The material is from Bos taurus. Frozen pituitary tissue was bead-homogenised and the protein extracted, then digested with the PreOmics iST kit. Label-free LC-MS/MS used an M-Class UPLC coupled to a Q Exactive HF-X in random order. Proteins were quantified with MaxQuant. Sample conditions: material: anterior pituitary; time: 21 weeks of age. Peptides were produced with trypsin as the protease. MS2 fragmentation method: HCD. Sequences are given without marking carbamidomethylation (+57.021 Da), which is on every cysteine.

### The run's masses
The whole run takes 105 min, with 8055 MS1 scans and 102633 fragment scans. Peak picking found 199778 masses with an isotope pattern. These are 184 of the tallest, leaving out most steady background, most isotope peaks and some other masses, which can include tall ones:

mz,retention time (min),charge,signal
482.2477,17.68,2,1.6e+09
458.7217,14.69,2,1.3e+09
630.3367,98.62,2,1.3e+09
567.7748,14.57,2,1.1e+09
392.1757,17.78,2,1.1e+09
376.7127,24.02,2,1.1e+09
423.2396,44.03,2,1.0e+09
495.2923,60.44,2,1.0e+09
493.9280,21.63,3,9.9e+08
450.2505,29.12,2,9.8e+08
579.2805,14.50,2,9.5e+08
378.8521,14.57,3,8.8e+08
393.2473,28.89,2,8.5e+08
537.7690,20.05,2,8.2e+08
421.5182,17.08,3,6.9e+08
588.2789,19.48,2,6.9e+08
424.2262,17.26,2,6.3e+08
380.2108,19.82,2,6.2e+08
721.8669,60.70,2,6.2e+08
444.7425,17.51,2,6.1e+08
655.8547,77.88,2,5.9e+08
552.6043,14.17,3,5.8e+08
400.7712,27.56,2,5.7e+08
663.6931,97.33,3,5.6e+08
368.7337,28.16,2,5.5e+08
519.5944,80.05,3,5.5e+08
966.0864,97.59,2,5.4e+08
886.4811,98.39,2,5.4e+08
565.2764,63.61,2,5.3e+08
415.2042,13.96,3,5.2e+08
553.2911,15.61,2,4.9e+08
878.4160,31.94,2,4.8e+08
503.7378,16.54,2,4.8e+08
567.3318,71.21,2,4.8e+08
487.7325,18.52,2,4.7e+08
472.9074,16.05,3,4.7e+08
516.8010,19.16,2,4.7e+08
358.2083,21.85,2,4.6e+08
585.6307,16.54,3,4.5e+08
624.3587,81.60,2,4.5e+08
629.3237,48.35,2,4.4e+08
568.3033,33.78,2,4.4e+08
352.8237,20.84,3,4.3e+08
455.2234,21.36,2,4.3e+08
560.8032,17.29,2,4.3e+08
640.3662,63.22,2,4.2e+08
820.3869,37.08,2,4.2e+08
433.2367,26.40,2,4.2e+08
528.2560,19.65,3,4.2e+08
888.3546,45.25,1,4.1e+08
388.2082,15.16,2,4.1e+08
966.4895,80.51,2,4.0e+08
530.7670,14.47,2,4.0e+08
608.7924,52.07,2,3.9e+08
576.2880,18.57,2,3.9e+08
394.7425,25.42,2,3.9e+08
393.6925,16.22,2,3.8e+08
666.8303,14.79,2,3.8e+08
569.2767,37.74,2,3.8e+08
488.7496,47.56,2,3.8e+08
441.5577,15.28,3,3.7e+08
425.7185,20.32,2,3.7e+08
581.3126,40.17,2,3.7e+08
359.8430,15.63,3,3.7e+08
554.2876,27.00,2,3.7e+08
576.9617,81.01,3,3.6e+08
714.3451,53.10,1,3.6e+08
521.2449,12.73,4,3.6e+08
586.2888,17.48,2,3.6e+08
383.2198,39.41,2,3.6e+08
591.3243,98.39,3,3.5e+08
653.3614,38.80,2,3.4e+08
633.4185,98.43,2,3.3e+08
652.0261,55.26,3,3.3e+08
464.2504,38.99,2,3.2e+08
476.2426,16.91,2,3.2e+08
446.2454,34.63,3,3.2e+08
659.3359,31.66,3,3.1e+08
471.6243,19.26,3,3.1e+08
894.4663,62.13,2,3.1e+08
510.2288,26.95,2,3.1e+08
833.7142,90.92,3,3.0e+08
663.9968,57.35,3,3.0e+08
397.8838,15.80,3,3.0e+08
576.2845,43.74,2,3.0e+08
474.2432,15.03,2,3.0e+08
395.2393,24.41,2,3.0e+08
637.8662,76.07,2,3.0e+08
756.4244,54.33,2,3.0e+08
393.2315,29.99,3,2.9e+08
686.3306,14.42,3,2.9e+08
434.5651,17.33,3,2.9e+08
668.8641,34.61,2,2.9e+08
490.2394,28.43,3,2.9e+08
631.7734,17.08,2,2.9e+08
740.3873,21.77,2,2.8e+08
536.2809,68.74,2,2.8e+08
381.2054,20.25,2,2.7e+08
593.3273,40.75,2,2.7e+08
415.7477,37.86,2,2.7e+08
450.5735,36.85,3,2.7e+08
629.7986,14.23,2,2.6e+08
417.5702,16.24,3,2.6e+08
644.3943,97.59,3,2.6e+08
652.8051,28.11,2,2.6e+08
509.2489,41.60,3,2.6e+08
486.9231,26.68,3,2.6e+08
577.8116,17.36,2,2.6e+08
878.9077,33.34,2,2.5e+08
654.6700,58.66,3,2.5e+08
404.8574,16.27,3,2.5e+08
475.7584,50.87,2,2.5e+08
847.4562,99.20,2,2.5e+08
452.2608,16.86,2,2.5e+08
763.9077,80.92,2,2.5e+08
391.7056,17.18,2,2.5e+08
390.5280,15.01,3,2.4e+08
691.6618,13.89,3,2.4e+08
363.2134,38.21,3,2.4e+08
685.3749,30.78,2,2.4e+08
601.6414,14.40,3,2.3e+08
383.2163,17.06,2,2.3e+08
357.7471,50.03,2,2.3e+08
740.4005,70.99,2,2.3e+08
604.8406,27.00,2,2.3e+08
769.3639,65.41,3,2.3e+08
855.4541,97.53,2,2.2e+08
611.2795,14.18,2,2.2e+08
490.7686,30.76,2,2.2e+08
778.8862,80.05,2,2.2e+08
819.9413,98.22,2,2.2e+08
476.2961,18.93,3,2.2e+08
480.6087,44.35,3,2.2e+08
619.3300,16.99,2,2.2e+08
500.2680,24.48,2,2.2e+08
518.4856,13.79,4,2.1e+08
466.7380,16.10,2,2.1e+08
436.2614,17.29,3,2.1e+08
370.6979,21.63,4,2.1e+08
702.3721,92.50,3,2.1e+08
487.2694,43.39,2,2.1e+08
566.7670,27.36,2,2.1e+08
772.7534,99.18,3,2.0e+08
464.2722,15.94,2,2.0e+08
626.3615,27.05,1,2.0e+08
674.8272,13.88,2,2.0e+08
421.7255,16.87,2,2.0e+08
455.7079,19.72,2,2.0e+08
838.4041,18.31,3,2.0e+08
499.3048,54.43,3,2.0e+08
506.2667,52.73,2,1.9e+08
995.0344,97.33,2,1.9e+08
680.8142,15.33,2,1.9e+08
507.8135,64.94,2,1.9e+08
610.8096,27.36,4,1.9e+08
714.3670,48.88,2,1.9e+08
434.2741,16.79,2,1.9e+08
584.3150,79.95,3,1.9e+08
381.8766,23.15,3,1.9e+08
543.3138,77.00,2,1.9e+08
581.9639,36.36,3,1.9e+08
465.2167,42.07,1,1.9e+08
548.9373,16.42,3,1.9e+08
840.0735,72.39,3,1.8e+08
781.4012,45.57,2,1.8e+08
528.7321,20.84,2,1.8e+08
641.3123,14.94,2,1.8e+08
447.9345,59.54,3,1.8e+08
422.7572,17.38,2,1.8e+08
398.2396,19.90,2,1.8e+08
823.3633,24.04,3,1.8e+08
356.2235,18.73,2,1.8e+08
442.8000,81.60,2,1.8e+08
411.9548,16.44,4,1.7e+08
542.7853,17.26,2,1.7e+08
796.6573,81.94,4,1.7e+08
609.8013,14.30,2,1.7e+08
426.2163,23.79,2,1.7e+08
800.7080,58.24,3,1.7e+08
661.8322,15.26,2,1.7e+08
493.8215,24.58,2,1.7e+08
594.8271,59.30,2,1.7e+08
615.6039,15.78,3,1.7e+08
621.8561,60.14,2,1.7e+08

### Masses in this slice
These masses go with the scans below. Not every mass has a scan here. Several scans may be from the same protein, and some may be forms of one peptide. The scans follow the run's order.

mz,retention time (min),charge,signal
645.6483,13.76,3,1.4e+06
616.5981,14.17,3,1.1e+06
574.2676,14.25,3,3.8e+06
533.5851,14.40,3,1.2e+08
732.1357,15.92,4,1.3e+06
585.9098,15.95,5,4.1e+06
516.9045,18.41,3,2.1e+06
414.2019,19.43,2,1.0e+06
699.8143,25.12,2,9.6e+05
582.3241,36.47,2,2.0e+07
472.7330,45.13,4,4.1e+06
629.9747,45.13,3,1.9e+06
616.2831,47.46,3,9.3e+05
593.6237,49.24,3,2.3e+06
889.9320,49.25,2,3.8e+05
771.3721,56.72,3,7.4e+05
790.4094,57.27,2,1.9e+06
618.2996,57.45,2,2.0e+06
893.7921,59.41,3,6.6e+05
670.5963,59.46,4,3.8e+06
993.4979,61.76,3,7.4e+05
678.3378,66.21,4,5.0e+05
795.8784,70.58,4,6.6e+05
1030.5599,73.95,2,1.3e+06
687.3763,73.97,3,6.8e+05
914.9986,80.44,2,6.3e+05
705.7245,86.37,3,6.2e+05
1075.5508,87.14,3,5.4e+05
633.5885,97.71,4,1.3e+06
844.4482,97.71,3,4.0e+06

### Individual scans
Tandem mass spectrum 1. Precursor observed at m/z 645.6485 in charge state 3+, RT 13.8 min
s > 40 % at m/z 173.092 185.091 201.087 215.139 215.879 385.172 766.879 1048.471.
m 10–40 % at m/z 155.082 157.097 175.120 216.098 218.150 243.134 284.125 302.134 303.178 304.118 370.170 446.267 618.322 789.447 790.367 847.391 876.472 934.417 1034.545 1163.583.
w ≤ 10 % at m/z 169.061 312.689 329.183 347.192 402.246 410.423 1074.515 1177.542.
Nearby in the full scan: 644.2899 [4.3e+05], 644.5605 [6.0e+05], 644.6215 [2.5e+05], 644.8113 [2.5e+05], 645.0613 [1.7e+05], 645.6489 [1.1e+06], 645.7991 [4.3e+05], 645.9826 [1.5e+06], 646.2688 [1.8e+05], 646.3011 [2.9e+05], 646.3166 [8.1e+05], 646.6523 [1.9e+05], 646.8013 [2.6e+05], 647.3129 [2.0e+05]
Best hit: AETTPSGQEGTSSAGKVEAK
Probability correct: 0.99
Also possible: none in contention
From: G protein regulated inducer of neurite outgrowth 1 (GPRIN1, F1N748)
Fragment ions: 173.09: a2, 201.09: b2, 385.17: b4-H2O, 766.88: y16²⁺, 185.09: int(PS), 218.15: y2, 284.13: b3-H2O, 302.13: b3, 216.10: int(SAG), 1034.55: y11, 370.17: int(PSGQ), 446.27: y4, 789.45: y8, 157.10: int(PS-CO), 1163.58: y12, 876.47: y9, 329.18: y3-H2O, 347.19: y3

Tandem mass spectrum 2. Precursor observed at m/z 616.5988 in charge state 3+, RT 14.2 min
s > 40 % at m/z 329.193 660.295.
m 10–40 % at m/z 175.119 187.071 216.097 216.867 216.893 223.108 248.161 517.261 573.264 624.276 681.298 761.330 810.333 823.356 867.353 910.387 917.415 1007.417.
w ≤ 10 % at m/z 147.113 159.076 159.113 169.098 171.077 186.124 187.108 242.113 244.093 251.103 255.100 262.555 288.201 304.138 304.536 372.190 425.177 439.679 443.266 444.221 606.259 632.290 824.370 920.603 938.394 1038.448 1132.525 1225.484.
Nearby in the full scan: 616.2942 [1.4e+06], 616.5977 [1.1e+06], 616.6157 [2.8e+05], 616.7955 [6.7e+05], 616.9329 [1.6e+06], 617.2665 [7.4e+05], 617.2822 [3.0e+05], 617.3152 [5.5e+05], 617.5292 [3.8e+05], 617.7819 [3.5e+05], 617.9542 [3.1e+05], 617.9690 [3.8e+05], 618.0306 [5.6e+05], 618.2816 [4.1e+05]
Best hit: HSSPSGAGEGASYSEDPGR
Probability correct: 0.99
Also possible: none in contention
From: G protein regulated inducer of neurite outgrowth 1 (GPRIN1, F1N748)
Fragment ions: 329.19: y3, 660.30: y6, 910.39: y8, 175.12: y1, 823.36: y7, 624.28: b7, 187.07: int(GE), 867.35: b10, 216.10: int(SGA), 573.26: y5, 223.11: int(SY-CO), 1007.42: b12-H2O, 681.30: b8, 810.33: b9, 244.09: int(GEG), 938.39: b11, 444.22: y4, 1038.45: y10, 159.08: int(AS), 251.10: int(SY), 606.26: b7-H2O, 425.18: b10-H2O²⁺, 242.11: int(PSG)

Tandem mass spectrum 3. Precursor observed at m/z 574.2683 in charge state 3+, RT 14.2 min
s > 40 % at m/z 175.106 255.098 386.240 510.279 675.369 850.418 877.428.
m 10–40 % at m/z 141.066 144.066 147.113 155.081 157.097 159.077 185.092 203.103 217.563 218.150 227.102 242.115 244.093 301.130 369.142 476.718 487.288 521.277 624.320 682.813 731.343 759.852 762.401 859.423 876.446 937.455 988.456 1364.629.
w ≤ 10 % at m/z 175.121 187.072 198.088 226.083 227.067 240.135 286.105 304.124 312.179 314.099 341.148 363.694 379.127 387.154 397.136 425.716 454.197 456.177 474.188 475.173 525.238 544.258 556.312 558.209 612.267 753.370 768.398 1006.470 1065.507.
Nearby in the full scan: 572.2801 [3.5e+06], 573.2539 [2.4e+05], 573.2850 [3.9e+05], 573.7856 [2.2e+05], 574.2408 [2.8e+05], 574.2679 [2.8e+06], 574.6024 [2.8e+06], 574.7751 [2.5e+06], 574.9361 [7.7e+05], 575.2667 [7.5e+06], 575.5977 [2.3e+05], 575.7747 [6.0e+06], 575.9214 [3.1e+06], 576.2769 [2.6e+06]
Best hit: TTGPPSDQSPENPTHR
Probability correct: 0.99
Also possible: none in contention
From: Membrane-associated progesterone receptor component 1 (CYB5D2, E1BLU0)
Fragment ions: 510.28: y4, 175.11: a2, 850.42: y7, 203.10: b2, 185.09: b2-H2O, 682.81: y12²⁺, 624.32: y5, 731.34: y13²⁺, 937.46: y8, 242.12: b3-H2O, 1364.63: y12, 759.85: y14²⁺, 753.37: y6, 175.12: y1, 425.72: y7²⁺, 612.27: int(PPSDQS), 1065.51: y9, 341.15: int(PEN), 312.18: y2

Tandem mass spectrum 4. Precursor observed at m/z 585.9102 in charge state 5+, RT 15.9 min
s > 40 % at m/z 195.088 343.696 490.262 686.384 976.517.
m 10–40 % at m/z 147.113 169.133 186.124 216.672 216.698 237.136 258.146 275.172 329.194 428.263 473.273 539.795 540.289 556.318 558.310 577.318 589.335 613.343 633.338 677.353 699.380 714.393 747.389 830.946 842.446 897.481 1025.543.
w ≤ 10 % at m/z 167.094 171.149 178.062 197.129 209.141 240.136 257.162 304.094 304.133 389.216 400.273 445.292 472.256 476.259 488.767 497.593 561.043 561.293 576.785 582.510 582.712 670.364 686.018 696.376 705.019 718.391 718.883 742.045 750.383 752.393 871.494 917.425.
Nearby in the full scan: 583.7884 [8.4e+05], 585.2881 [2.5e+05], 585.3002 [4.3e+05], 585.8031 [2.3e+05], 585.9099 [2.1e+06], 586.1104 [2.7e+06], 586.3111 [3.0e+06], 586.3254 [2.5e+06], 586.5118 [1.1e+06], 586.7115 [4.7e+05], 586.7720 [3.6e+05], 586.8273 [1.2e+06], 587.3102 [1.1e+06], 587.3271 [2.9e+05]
Best hit: RATVQGTQHVFQHAVHQEGKPVTNQK
Probability correct: 0.99
Also possible: none in contention
From: Bleomycin hydrolase (BLMH, A0AAA9S1Z8)
Fragment ions: 686.38: y6, 490.26: y4, 343.70: y6²⁺, 428.26: b4, 842.45: b8, 677.35: b12²⁺, 147.11: y1, 169.13: int(PV-CO), 186.12: int(GK), 539.80: b10²⁺, 556.32: b5, 258.15: y2-NH3, 613.34: b6, 275.17: y2, 830.95: b15²⁺, 237.14: int(HV), 589.34: y5, 633.34: y11²⁺, 747.39: b20³⁺, 329.19: b3, 714.39: b7, 389.22: y3, 472.26: y4-H2O, 257.16: y2-H2O, 582.51: prec-NH3⁵⁺, 497.59: b13³⁺, 718.39: y13²⁺, 871.49: y8, 209.14: int(HV-CO), 197.13: int(PV), 696.38: b7-H2O, 582.71: prec-NH3⁵⁺ isotope

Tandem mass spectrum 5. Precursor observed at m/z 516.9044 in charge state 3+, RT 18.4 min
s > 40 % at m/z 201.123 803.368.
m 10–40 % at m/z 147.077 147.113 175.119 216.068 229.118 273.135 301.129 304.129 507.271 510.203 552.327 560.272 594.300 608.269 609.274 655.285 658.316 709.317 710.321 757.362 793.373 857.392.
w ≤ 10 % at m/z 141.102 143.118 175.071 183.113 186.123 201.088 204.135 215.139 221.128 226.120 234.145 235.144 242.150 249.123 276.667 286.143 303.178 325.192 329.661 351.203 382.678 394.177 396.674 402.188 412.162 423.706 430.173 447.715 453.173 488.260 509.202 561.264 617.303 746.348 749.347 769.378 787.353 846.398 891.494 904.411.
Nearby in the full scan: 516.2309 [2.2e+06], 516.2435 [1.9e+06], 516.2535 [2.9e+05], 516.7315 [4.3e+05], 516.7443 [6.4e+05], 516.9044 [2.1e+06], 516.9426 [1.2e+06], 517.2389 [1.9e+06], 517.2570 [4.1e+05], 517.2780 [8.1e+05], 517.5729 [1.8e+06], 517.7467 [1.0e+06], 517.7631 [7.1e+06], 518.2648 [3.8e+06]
Best hit: HYEPGAHYSGFAGR
Probability correct: 0.99
Also possible: none in contention
From: Membrane-associated progesterone receptor component 1 (CYB5D2, E1BLU0)
Fragment ions: 594.30: y6, 757.36: y7, 655.29: b6, 301.13: b2, 507.27: y5, 175.12: y1, 273.14: a2, 560.27: y11²⁺, 396.67: b7²⁺, 412.16: b3-H2O, 303.18: y3, 226.12: int(PGA), 430.17: b3, 447.72: y8²⁺
Likely also present: SSFTVDCSK (2+, m/z 515.73): 147.11: y1, 175.07: b2, 234.15: y2, 394.18: y3, 509.20: y4, 608.27: y5, 709.32: y6

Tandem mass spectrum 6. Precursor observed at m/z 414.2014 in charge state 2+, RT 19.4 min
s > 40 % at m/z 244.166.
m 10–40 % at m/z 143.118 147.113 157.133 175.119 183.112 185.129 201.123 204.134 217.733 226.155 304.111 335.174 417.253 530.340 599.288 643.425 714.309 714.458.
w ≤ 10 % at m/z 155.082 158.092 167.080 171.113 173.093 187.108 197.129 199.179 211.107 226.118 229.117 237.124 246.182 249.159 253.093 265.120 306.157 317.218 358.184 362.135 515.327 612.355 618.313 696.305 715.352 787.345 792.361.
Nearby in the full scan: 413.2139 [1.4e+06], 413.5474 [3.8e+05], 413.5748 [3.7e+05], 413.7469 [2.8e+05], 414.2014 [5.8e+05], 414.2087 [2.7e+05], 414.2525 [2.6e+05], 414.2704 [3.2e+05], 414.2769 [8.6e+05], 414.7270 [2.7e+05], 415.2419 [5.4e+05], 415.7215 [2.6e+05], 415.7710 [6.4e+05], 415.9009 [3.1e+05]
Best hit: LDTYMGK
Probability correct: 0.98
Also possible: none in contention
From: Superkiller complex protein 3 (SKIC3, A0A3Q1M8Y4)
Fragment ions: 147.11: y1, 204.13: y2, 335.17: y3, 599.29: y5, 714.31: y6, 201.12: a2, 696.31: y6-H2O, 229.12: b2, 211.11: b2-H2O, 187.11: y2-NH3

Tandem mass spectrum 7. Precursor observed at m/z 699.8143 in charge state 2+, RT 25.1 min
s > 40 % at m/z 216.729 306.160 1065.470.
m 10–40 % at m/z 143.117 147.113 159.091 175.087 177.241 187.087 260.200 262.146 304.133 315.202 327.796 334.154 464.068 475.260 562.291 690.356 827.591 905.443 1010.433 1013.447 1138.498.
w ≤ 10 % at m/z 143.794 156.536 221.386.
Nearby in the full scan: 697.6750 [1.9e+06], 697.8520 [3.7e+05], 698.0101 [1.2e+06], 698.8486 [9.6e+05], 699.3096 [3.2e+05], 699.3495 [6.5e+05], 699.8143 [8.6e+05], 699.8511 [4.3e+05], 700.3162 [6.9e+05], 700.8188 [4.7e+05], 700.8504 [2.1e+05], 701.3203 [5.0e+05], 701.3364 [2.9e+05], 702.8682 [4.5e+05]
Best hit: FWCSQQSGGVSR
Probability correct: 0.90
Also possible: none in contention
From: Membrane-associated progesterone receptor component 1 (CYB5D2, E1BLU0)
Fragment ions: 1065.47: y10, 306.16: a2, 334.15: b2, 905.44: y9, 690.36: y7, 562.29: y6, 159.09: imm W, 475.26: y5

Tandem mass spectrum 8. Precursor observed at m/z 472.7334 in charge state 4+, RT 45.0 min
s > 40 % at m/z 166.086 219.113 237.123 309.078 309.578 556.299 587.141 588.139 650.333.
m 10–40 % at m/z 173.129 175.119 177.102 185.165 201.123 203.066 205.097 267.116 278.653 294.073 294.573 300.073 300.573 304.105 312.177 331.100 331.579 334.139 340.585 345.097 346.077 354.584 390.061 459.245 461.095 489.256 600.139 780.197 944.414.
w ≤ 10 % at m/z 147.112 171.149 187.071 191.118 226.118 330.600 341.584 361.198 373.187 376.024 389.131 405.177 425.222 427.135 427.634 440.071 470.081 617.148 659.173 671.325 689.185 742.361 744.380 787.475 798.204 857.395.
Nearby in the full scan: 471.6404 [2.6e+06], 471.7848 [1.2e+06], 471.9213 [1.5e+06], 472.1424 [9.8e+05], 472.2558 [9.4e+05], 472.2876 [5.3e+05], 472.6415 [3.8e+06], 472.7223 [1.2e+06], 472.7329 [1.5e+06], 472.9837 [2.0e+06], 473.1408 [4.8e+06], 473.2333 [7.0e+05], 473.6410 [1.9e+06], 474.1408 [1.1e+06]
Best hit: GFRQPSASLSDADPFHR
Probability correct: 0.99
Also possible: none in contention
From: EMD protein (EMD, Q3SX08)
Fragment ions: 556.30: y4, 205.10: b2, 177.10: a2, 175.12: y1, 944.41: y8, 489.26: b4, 312.18: y2, 278.65: y4²⁺, 459.25: y3, 742.36: y6, 361.20: b3, 671.33: y5, 744.38: b7, 857.40: y7

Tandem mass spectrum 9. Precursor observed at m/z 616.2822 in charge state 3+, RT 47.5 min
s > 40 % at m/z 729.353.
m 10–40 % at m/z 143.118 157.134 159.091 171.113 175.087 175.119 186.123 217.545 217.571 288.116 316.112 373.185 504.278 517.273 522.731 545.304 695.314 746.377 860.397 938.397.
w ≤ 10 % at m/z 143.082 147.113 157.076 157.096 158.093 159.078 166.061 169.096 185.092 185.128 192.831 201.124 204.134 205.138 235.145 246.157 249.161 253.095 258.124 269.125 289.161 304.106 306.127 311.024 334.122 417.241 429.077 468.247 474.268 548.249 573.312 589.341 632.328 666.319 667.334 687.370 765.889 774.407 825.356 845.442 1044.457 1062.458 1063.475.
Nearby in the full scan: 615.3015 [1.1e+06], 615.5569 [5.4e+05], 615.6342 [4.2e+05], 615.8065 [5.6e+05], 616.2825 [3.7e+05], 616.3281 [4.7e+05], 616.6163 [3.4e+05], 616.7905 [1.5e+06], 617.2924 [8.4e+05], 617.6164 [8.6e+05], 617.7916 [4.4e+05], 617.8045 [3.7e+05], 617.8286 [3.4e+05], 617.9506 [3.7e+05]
Best hit: DREFFENYNQSLER
Probability correct: 0.99
Also possible: none in contention
From: Superkiller complex protein 3 (SKIC3, A0A3Q1M8Y4)
Fragment ions: 729.35: y6-NH3, 373.19: a3, 175.12: y1, 938.40: b7, 504.28: y4, 695.31: b5, 746.38: y6, 548.25: b4, 417.24: y3, 158.09: y1-NH3

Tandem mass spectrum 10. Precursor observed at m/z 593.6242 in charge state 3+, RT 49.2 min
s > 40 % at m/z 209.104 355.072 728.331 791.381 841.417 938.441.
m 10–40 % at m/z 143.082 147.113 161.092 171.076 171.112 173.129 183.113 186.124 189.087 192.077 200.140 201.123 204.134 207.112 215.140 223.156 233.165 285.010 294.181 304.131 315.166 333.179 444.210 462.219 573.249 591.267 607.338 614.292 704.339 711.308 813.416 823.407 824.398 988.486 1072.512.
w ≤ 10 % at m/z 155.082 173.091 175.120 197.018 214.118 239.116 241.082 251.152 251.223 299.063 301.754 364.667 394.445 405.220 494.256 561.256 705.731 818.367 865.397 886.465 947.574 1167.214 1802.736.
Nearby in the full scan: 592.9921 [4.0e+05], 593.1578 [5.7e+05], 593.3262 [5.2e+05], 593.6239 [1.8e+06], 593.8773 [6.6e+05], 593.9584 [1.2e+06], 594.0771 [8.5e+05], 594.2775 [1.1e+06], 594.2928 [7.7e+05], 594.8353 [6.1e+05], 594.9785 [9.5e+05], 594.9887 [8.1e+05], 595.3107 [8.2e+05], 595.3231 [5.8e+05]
Best hit: QVRDDNLFSLEEEGK
Probability correct: 0.99
Also possible: none in contention
From: EMD protein (EMD, Q3SX08)
Fragment ions: 791.38: y7, 728.33: b6, 841.42: b7, 938.44: y8, 704.34: y6, 147.11: y1, 591.27: y5, 711.31: b6-NH3, 173.13: int(SL-CO), 204.13: y2, 462.22: y4, 201.12: int(SL), 186.12: y2-H2O, 315.17: y3-H2O, 614.29: b5, 333.18: y3, 444.21: y4-H2O, 824.40: b7-NH3, 573.25: y5-H2O, 823.41: b7-H2O, 988.49: b8, 183.11: int(SL-H2O), 200.14: a2, 364.67: b6²⁺

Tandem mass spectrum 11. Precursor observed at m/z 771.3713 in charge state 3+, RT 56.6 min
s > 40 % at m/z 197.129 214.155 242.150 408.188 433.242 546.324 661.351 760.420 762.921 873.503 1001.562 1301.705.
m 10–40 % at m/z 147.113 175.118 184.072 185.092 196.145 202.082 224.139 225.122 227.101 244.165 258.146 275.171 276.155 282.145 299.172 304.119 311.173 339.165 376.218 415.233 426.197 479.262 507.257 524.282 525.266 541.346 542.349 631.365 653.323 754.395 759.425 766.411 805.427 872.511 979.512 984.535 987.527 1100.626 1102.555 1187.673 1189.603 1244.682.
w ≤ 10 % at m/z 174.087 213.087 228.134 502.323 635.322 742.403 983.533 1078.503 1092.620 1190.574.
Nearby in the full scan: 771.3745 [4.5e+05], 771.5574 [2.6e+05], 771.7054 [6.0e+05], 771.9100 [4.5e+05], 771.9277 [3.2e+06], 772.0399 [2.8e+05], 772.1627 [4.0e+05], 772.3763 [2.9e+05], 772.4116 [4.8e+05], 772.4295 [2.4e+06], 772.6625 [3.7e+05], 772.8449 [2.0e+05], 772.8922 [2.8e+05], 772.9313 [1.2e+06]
Best hit: QAQHLADTGSNSDDLQELLEK
Probability correct: 0.90
Also possible: none in contention
From: Superkiller complex protein 3 (SKIC3, A0A3Q1M8Y4)
Fragment ions: 147.11: y1, 631.37: y5, 258.15: y2-H2O, 1189.60: y10, 276.16: y2, 1102.56: y9, 987.53: y8, 759.43: y6, 872.51: y7, 742.40: y6-NH3, 502.32: y4
Likely also present: QLGGSVQLVDIGTQK (2+, m/z 771.93): 242.15: b2, 275.17: y2, 299.17: b3, 376.22: y3, 433.24: y4, 546.32: y5, 661.35: y6, 760.42: y7, 873.50: y8, 1001.56: y9, 1100.63: y10, 1244.68: y12, 1301.71: y13

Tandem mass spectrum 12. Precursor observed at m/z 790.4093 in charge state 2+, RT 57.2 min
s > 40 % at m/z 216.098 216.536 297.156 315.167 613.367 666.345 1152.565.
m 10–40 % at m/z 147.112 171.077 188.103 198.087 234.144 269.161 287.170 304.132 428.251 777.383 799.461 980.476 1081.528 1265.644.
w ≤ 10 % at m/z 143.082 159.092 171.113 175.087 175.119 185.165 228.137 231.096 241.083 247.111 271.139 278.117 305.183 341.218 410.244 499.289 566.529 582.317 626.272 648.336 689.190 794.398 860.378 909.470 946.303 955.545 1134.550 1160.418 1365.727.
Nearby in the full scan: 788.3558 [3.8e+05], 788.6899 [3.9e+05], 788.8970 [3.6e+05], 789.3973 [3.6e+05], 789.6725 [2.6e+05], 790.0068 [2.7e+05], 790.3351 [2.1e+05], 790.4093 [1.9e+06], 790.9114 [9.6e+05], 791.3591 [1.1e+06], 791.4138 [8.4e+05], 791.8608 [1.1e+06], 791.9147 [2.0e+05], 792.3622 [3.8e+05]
Best hit: NTVLATWQPYTASK
Probability correct: 0.99
Also possible: none in contention
From: Eukaryotic translation initiation factor 2A (EIF2A, A0AAA9SB04)
Fragment ions: 666.35: y6, 315.17: b3, 216.10: b2, 297.16: b3-H2O, 1152.57: y10, 1265.64: y11, 1081.53: y9, 198.09: b2-H2O, 980.48: y8, 777.38: y7-NH3, 188.10: a2, 287.17: a3, 428.25: b4, 147.11: y1, 234.14: y2, 305.18: y3, 648.34: y6-H2O, 794.40: y7, 499.29: b5, 582.32: b6-H2O, 1134.55: y10-H2O, 159.09: imm W, 410.24: b4-H2O

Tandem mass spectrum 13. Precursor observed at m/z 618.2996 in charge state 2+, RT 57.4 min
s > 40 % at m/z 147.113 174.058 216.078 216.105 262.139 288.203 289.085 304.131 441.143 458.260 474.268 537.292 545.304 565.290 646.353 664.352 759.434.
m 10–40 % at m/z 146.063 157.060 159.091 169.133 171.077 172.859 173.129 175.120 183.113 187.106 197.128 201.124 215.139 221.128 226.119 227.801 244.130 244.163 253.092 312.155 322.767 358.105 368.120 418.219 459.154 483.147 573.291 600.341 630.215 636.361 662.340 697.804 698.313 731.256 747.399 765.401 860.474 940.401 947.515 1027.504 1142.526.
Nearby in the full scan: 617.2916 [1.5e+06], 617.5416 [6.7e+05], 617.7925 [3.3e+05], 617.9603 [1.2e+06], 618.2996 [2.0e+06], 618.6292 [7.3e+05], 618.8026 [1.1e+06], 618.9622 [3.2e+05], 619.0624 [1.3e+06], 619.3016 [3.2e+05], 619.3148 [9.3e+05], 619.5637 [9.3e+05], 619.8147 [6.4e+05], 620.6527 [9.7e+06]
Best hit: (ac)-MDSTLTAGEIR
Probability correct: 0.99
Also possible: none in contention
From: Alanine--tRNA ligase (AARS1, A0AAA9T5V4)
Fragment ions: 646.35: y6, 759.43: y7, 174.06: b1, 545.30: y5, 474.27: y4, 289.09: b2, 288.20: y2, 146.06: a1, 459.15: b4-H2O, 175.12: y1, 358.11: b3-H2O, 860.47: y8, 947.52: y9

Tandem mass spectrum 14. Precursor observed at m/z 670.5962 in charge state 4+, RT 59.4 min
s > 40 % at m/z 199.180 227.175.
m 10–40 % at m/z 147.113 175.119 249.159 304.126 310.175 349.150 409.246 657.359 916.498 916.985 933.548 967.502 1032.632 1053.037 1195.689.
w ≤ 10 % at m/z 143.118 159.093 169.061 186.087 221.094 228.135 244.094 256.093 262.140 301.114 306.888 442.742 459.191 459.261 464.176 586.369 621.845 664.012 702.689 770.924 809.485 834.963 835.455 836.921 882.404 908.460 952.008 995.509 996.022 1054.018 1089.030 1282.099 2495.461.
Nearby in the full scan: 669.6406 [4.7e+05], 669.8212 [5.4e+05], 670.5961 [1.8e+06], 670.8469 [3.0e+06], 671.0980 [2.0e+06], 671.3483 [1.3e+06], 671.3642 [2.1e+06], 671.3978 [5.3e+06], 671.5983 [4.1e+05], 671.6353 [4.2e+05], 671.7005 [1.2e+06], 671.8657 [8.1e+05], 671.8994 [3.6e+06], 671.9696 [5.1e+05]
Best hit: LLYGQDSAYQNIAHYRPISNISR
Probability correct: 0.90
Also possible: none in contention
From: EMD protein (EMD, Q3SX08)
Fragment ions: 199.18: a2, 227.18: b2, 1053.04: y18²⁺, 916.50: y15²⁺, 175.12: y1, 349.15: int(YGQ), 657.36: y11²⁺, 221.09: int(YG), 995.51: y17²⁺, 186.09: int(GQ), 834.96: y14²⁺, 621.85: y10²⁺, 770.92: y13²⁺, 244.09: int(QD), 464.18: int(YGQD), 664.01: y17³⁺, 952.01: y16²⁺, 228.14: int(NI), 301.11: int(GQD)

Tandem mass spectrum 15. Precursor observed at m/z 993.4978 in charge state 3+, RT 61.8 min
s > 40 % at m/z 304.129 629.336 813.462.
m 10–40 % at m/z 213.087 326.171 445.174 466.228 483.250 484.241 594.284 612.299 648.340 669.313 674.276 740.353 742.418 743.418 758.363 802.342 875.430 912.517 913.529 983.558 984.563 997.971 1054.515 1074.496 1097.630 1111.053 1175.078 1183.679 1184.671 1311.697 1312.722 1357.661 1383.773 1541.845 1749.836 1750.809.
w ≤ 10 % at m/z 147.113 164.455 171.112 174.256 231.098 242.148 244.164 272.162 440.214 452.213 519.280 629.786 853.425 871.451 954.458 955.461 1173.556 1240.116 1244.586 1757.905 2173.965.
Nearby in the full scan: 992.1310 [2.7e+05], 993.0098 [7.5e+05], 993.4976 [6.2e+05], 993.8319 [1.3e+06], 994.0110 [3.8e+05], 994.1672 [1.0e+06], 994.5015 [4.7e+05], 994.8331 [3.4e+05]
Best hit: ETLGTQGALISGTPETTFSGRPEPVSSMK
Probability correct: 0.90
Also possible: none in contention
From: G protein regulated inducer of neurite outgrowth 1 (GPRIN1, F1N748)
Fragment ions: 669.31: b7-H2O, 1054.52: y20²⁺, 484.24: b5-H2O, 997.97: y19²⁺, 612.30: b6-H2O, 740.35: b8-H2O, 1175.08: y23²⁺, 326.17: b3-H2O, 1111.05: y21²⁺, 1749.84: y16, 875.43: y16²⁺, 758.36: b8, 213.09: b2-H2O, 648.34: y6, 242.15: int(GAL), 853.43: b9-H2O, 954.46: y18²⁺, 147.11: y1, 452.21: y4, 871.45: b9, 231.10: b2
Likely also present: MPSESAAQSLAVALPASQAR (2+, m/z 993.01): 445.17: b4, 629.34: y6, 674.28: b7, 742.42: y7, 912.52: y9, 983.56: y10, 1183.68: y12

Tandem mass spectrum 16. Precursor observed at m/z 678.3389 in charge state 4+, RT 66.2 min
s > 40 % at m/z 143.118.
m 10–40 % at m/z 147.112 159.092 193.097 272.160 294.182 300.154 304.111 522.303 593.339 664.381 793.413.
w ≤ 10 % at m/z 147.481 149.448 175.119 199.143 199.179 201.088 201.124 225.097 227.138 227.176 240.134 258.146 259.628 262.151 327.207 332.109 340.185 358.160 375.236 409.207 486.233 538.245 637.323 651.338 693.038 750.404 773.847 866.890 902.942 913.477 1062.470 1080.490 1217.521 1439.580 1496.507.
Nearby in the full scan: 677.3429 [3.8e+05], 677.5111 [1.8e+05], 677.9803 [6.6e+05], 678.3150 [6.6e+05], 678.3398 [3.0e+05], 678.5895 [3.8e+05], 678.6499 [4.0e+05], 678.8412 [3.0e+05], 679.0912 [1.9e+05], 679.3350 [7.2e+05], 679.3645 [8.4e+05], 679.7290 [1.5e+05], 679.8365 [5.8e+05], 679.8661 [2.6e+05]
Best hit: EKPELSEPSHLNGPSSDLEAAFLSR
Probability correct: 0.90
Also possible: none in contention
From: non-specific serine/threonine protein kinase (WNK1, E1BN63)
Fragment ions: 522.30: y4, 664.38: y6, 593.34: y5, 793.41: y7, 240.13: b2-H2O, 175.12: y1, 258.15: b2, 375.24: y3, 262.15: y2, 340.19: int(PEL), 358.16: int(DLE), 327.21: a3

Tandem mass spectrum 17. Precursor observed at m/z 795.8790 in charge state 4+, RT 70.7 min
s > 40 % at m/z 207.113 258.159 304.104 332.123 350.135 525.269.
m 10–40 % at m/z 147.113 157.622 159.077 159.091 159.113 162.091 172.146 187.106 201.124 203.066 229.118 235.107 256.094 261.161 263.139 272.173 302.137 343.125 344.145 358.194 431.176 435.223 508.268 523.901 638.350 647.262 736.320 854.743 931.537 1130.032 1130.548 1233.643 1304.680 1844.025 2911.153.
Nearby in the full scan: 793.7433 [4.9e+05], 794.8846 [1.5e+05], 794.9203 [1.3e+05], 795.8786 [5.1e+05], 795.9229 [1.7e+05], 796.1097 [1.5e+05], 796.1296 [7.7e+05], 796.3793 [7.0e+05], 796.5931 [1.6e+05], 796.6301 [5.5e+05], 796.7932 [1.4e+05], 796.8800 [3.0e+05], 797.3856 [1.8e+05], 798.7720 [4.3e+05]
Best hit: FSDLDSASVDSDMYDLPKKEDALLYQSK
Probability correct: 0.90
Also possible: none in contention
From: EMD protein (EMD, Q3SX08)
Fragment ions: 350.14: b3, 207.11: a2, 332.12: b3-H2O, 525.27: y4, 1130.03: y19²⁺, 235.11: b2, 147.11: y1, 431.18: int(SDLD), 344.15: int(DLD), 302.14: int(SVD), 638.35: y5, 263.14: y4²⁺, 736.32: b7, 647.26: b6-H2O

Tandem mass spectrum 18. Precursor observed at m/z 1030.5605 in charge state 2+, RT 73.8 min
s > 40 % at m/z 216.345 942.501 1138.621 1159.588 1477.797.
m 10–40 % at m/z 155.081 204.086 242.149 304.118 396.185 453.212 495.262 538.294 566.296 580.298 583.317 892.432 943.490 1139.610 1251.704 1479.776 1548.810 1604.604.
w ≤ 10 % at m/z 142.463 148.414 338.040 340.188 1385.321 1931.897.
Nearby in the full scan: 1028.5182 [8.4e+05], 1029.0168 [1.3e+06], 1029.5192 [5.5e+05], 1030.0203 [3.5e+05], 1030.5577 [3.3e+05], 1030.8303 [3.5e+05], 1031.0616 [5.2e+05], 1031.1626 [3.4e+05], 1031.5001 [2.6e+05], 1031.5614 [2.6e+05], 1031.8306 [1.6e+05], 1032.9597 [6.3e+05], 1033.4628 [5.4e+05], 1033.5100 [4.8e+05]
Best hit: GIVNGAAPELPVPTSGPLAGSR
Probability correct: 0.60
Also possible: something unlisted, 0.40
From: V-type proton ATPase subunit B, brain isoform (ATP6V1B2, P31408), if the peptide is right
Fragment ions: 1477.80: y15, 1138.62: y12, 942.50: y10, 566.30: b7-NH3, 242.15: int(LAG), 155.08: int(GP), 583.32: b7, 495.26: b6-NH3, 1251.70: y13, 340.19: int(PEL)

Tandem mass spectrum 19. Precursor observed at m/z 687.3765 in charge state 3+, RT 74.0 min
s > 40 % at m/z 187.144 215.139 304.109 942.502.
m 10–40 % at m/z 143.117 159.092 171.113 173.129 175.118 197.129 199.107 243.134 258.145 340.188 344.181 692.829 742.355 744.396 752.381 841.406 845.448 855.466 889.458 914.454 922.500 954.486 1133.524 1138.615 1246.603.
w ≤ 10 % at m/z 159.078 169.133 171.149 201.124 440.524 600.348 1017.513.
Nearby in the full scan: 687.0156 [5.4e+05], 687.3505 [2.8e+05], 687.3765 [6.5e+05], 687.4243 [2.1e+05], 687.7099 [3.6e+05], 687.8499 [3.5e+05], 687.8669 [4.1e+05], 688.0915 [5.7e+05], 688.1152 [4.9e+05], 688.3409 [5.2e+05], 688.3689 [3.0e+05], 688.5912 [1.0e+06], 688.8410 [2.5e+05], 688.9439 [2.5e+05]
Best hit: GIVNGAAPELPVPTSGPLAGSR
Probability correct: 0.90
Also possible: none in contention
From: V-type proton ATPase subunit B, brain isoform (ATP6V1B2, P31408)
Fragment ions: 942.50: y10, 175.12: y1, 744.40: y8, 1138.62: y12, 922.50: b10, 340.19: int(PEL), 143.12: a2, 845.45: y9, 171.11: b2, 600.35: y6

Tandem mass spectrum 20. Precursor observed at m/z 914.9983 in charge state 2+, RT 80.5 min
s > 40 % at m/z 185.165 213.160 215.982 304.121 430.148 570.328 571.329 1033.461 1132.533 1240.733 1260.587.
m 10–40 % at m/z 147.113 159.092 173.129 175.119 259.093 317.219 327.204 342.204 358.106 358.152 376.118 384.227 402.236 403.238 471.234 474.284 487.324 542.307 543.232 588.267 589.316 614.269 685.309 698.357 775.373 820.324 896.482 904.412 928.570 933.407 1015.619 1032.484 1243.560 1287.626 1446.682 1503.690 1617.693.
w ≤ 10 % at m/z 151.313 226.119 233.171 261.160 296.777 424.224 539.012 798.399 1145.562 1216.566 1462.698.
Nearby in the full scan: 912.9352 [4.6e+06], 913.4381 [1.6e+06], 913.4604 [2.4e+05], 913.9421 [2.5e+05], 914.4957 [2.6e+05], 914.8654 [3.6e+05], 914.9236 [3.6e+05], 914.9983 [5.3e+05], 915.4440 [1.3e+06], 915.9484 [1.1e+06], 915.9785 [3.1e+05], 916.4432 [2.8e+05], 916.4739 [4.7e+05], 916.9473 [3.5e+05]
Best hit: LVEMDPQSGTGLIGLGIK at M+1
Probability correct: 0.99
Also possible: none in contention
From: Superkiller complex protein 3 (SKIC3, A0A3Q1M8Y4)
Fragment ions: 185.17: a2, 213.16: b2, 1240.73: y13, 685.31: b6, 342.20: b3, 358.11: int(EMD-H2O), 588.27: b5, 147.11: y1, 317.22: y3, 487.32: y5, 928.57: y10, 1015.62: y11, 376.12: int(EMD)

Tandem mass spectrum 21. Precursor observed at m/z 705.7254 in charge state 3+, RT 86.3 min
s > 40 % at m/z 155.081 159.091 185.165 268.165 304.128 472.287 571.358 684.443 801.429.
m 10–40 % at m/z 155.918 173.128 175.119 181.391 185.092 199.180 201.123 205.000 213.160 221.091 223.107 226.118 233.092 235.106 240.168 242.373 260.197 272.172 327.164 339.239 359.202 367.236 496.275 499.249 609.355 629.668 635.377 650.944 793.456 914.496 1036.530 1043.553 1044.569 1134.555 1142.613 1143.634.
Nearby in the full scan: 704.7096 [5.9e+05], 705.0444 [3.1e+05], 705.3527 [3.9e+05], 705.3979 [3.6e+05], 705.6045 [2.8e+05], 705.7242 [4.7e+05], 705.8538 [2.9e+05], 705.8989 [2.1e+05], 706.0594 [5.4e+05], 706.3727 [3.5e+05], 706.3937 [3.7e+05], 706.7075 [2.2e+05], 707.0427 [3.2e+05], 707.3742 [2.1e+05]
Best hit: YGASLLHTYAGPSLLVLSPR
Probability correct: 0.90
Also possible: none in contention
From: Unconventional myosin-XVIIIa (MYO18A, A0AAA9S813)
Fragment ions: 571.36: y5, 472.29: y4, 684.44: y6, 359.20: y3, 175.12: y1, 221.09: b2, 1134.56: b11, 272.17: y2, 226.12: int(AGP)
Likely also present: PGIVELPSLEDLK (2+, m/z 705.40): 155.08: b2, 260.20: y2, 268.17: b3, 367.24: b4, 496.28: b5, 801.43: y7

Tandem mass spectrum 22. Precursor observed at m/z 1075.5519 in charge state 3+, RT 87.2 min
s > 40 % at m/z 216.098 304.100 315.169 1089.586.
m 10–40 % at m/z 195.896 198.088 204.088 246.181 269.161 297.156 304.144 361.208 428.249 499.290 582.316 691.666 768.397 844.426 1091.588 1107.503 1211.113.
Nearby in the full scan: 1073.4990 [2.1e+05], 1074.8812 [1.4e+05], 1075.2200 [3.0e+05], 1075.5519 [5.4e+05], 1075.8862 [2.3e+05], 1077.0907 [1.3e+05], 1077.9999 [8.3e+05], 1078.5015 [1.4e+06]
Best hit: NTVLATWQPYTASKDDTAGIPNLQLYDVK at M+2
Probability correct: 0.90
Also possible: none in contention
From: Eukaryotic translation initiation factor 2A (EIF2A, A0AAA9SB04)
Fragment ions: 1089.59: y9, 315.17: b3, 216.10: b2, 297.16: b3-H2O, 499.29: b5, 428.25: b4, 198.09: b2-H2O, 768.40: b7-H2O, 361.21: y3, 246.18: y2

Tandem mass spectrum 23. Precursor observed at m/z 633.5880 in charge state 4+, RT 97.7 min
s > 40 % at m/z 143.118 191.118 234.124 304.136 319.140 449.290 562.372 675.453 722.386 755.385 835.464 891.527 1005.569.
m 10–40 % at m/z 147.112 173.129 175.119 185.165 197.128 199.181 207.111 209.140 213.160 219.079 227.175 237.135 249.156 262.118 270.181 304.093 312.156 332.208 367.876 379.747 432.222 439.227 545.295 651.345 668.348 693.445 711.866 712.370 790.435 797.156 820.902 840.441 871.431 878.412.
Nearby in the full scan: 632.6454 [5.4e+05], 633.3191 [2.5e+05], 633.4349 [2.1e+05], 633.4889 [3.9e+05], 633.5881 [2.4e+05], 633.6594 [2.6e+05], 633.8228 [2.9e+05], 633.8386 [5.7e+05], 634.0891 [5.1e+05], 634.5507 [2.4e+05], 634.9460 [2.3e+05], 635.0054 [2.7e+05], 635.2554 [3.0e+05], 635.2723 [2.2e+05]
Best hit: HVLVILTDMSSYAEALREVSAAR
Probability correct: 0.99
Also possible: none in contention
From: V-type proton ATPase subunit B, brain isoform (ATP6V1B2, P31408) (or a close relative)
Fragment ions: 562.37: b5, 449.29: b4, 675.45: b6, 755.39: y14²⁺, 891.53: b8, 878.41: y16²⁺, 820.90: y15²⁺, 712.37: y13²⁺ isotope, 711.87: y13²⁺, 332.21: b3-H2O, 237.14: b2, 175.12: y1, 668.35: y12²⁺, 367.88: y10³⁺, 379.75: b7-H2O²⁺, 209.14: a2

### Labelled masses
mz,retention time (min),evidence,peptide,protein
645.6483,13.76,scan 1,AETTPSGQEGTSSAGKVEAK,GPRIN1
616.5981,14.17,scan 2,HSSPSGAGEGASYSEDPGR,GPRIN1
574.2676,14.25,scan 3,TTGPPSDQSPENPTHR,CYB5D2
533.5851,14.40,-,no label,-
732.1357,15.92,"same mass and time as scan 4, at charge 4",RATVQGTQHVFQHAVHQEGKPVTNQK,BLMH
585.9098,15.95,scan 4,RATVQGTQHVFQHAVHQEGKPVTNQK,BLMH
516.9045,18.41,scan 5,HYEPGAHYSGFAGR,CYB5D2
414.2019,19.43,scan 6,LDTYMGK,SKIC3
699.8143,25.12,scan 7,FWCSQQSGGVSR,CYB5D2
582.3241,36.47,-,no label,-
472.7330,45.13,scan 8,GFRQPSASLSDADPFHR,EMD
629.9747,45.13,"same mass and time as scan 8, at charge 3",GFRQPSASLSDADPFHR,EMD
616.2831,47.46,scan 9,DREFFENYNQSLER,SKIC3
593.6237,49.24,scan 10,QVRDDNLFSLEEEGK,EMD
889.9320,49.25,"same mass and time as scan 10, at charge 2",QVRDDNLFSLEEEGK,EMD
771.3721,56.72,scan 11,QAQHLADTGSNSDDLQELLEK,SKIC3
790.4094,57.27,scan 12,NTVLATWQPYTASK,EIF2A
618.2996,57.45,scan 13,(ac)-MDSTLTAGEIR,AARS1
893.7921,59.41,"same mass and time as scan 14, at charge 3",LLYGQDSAYQNIAHYRPISNISR,EMD
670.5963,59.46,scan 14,LLYGQDSAYQNIAHYRPISNISR,EMD
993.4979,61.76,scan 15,ETLGTQGALISGTPETTFSGRPEPVSSMK,GPRIN1
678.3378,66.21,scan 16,EKPELSEPSHLNGPSSDLEAAFLSR,WNK1
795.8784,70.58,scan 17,FSDLDSASVDSDMYDLPKKEDALLYQSK,EMD
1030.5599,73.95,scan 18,GIVNGAAPELPVPTSGPLAGSR (uncertain),"ATP6V1B2, if the peptide is right"
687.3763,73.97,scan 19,GIVNGAAPELPVPTSGPLAGSR,ATP6V1B2
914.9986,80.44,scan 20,LVEMDPQSGTGLIGLGIK at M+1,SKIC3
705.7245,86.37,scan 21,YGASLLHTYAGPSLLVLSPR,MYO18A
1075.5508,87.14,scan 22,NTVLATWQPYTASKDDTAGIPNLQLYDVK at M+2,EIF2A
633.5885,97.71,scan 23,HVLVILTDMSSYAEALREVSAAR,ATP6V1B2 (or a close relative)
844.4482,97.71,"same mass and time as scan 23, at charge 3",HVLVILTDMSSYAEALREVSAAR,ATP6V1B2 (or a close relative)

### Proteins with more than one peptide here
- Scans 1, 2 and 15: 3 peptides of G protein regulated inducer of neurite outgrowth 1 (GPRIN1, F1N748). These scans cover residues 71-89, 108-136 and 598-617 of its 963 residues.
- Scans 3, 5 and 7: 3 peptides of Membrane-associated progesterone receptor component 1 (CYB5D2, E1BLU0). These scans cover residues 72-85, 187-198 and 221-236 of its 263 residues.
- Scans 6, 9, 11 and 20: 4 peptides of Superkiller complex protein 3 (SKIC3, A0A3Q1M8Y4). These scans cover residues 473-490, 697-703, 998-1018 and 1521-1534 of its 1772 residues.
- Scans 8, 10, 14 and 17: 4 peptides of EMD protein (EMD, Q3SX08). These scans cover residues 62-89, 117-148 and 153-175 of its 261 residues.
- Scans 12 and 22: 2 peptides of Eukaryotic translation initiation factor 2A (EIF2A, A0AAA9SB04). These scans cover residues 87-115 of its 613 residues.
- Scans 19 and 23: 2 peptides of V-type proton ATPase subunit B, brain isoform (ATP6V1B2, P31408). These scans cover residues 8-29 and 292-314 of its 511 residues. 1 of the peptides could also come from a close relative. Scan 18 may belong here too.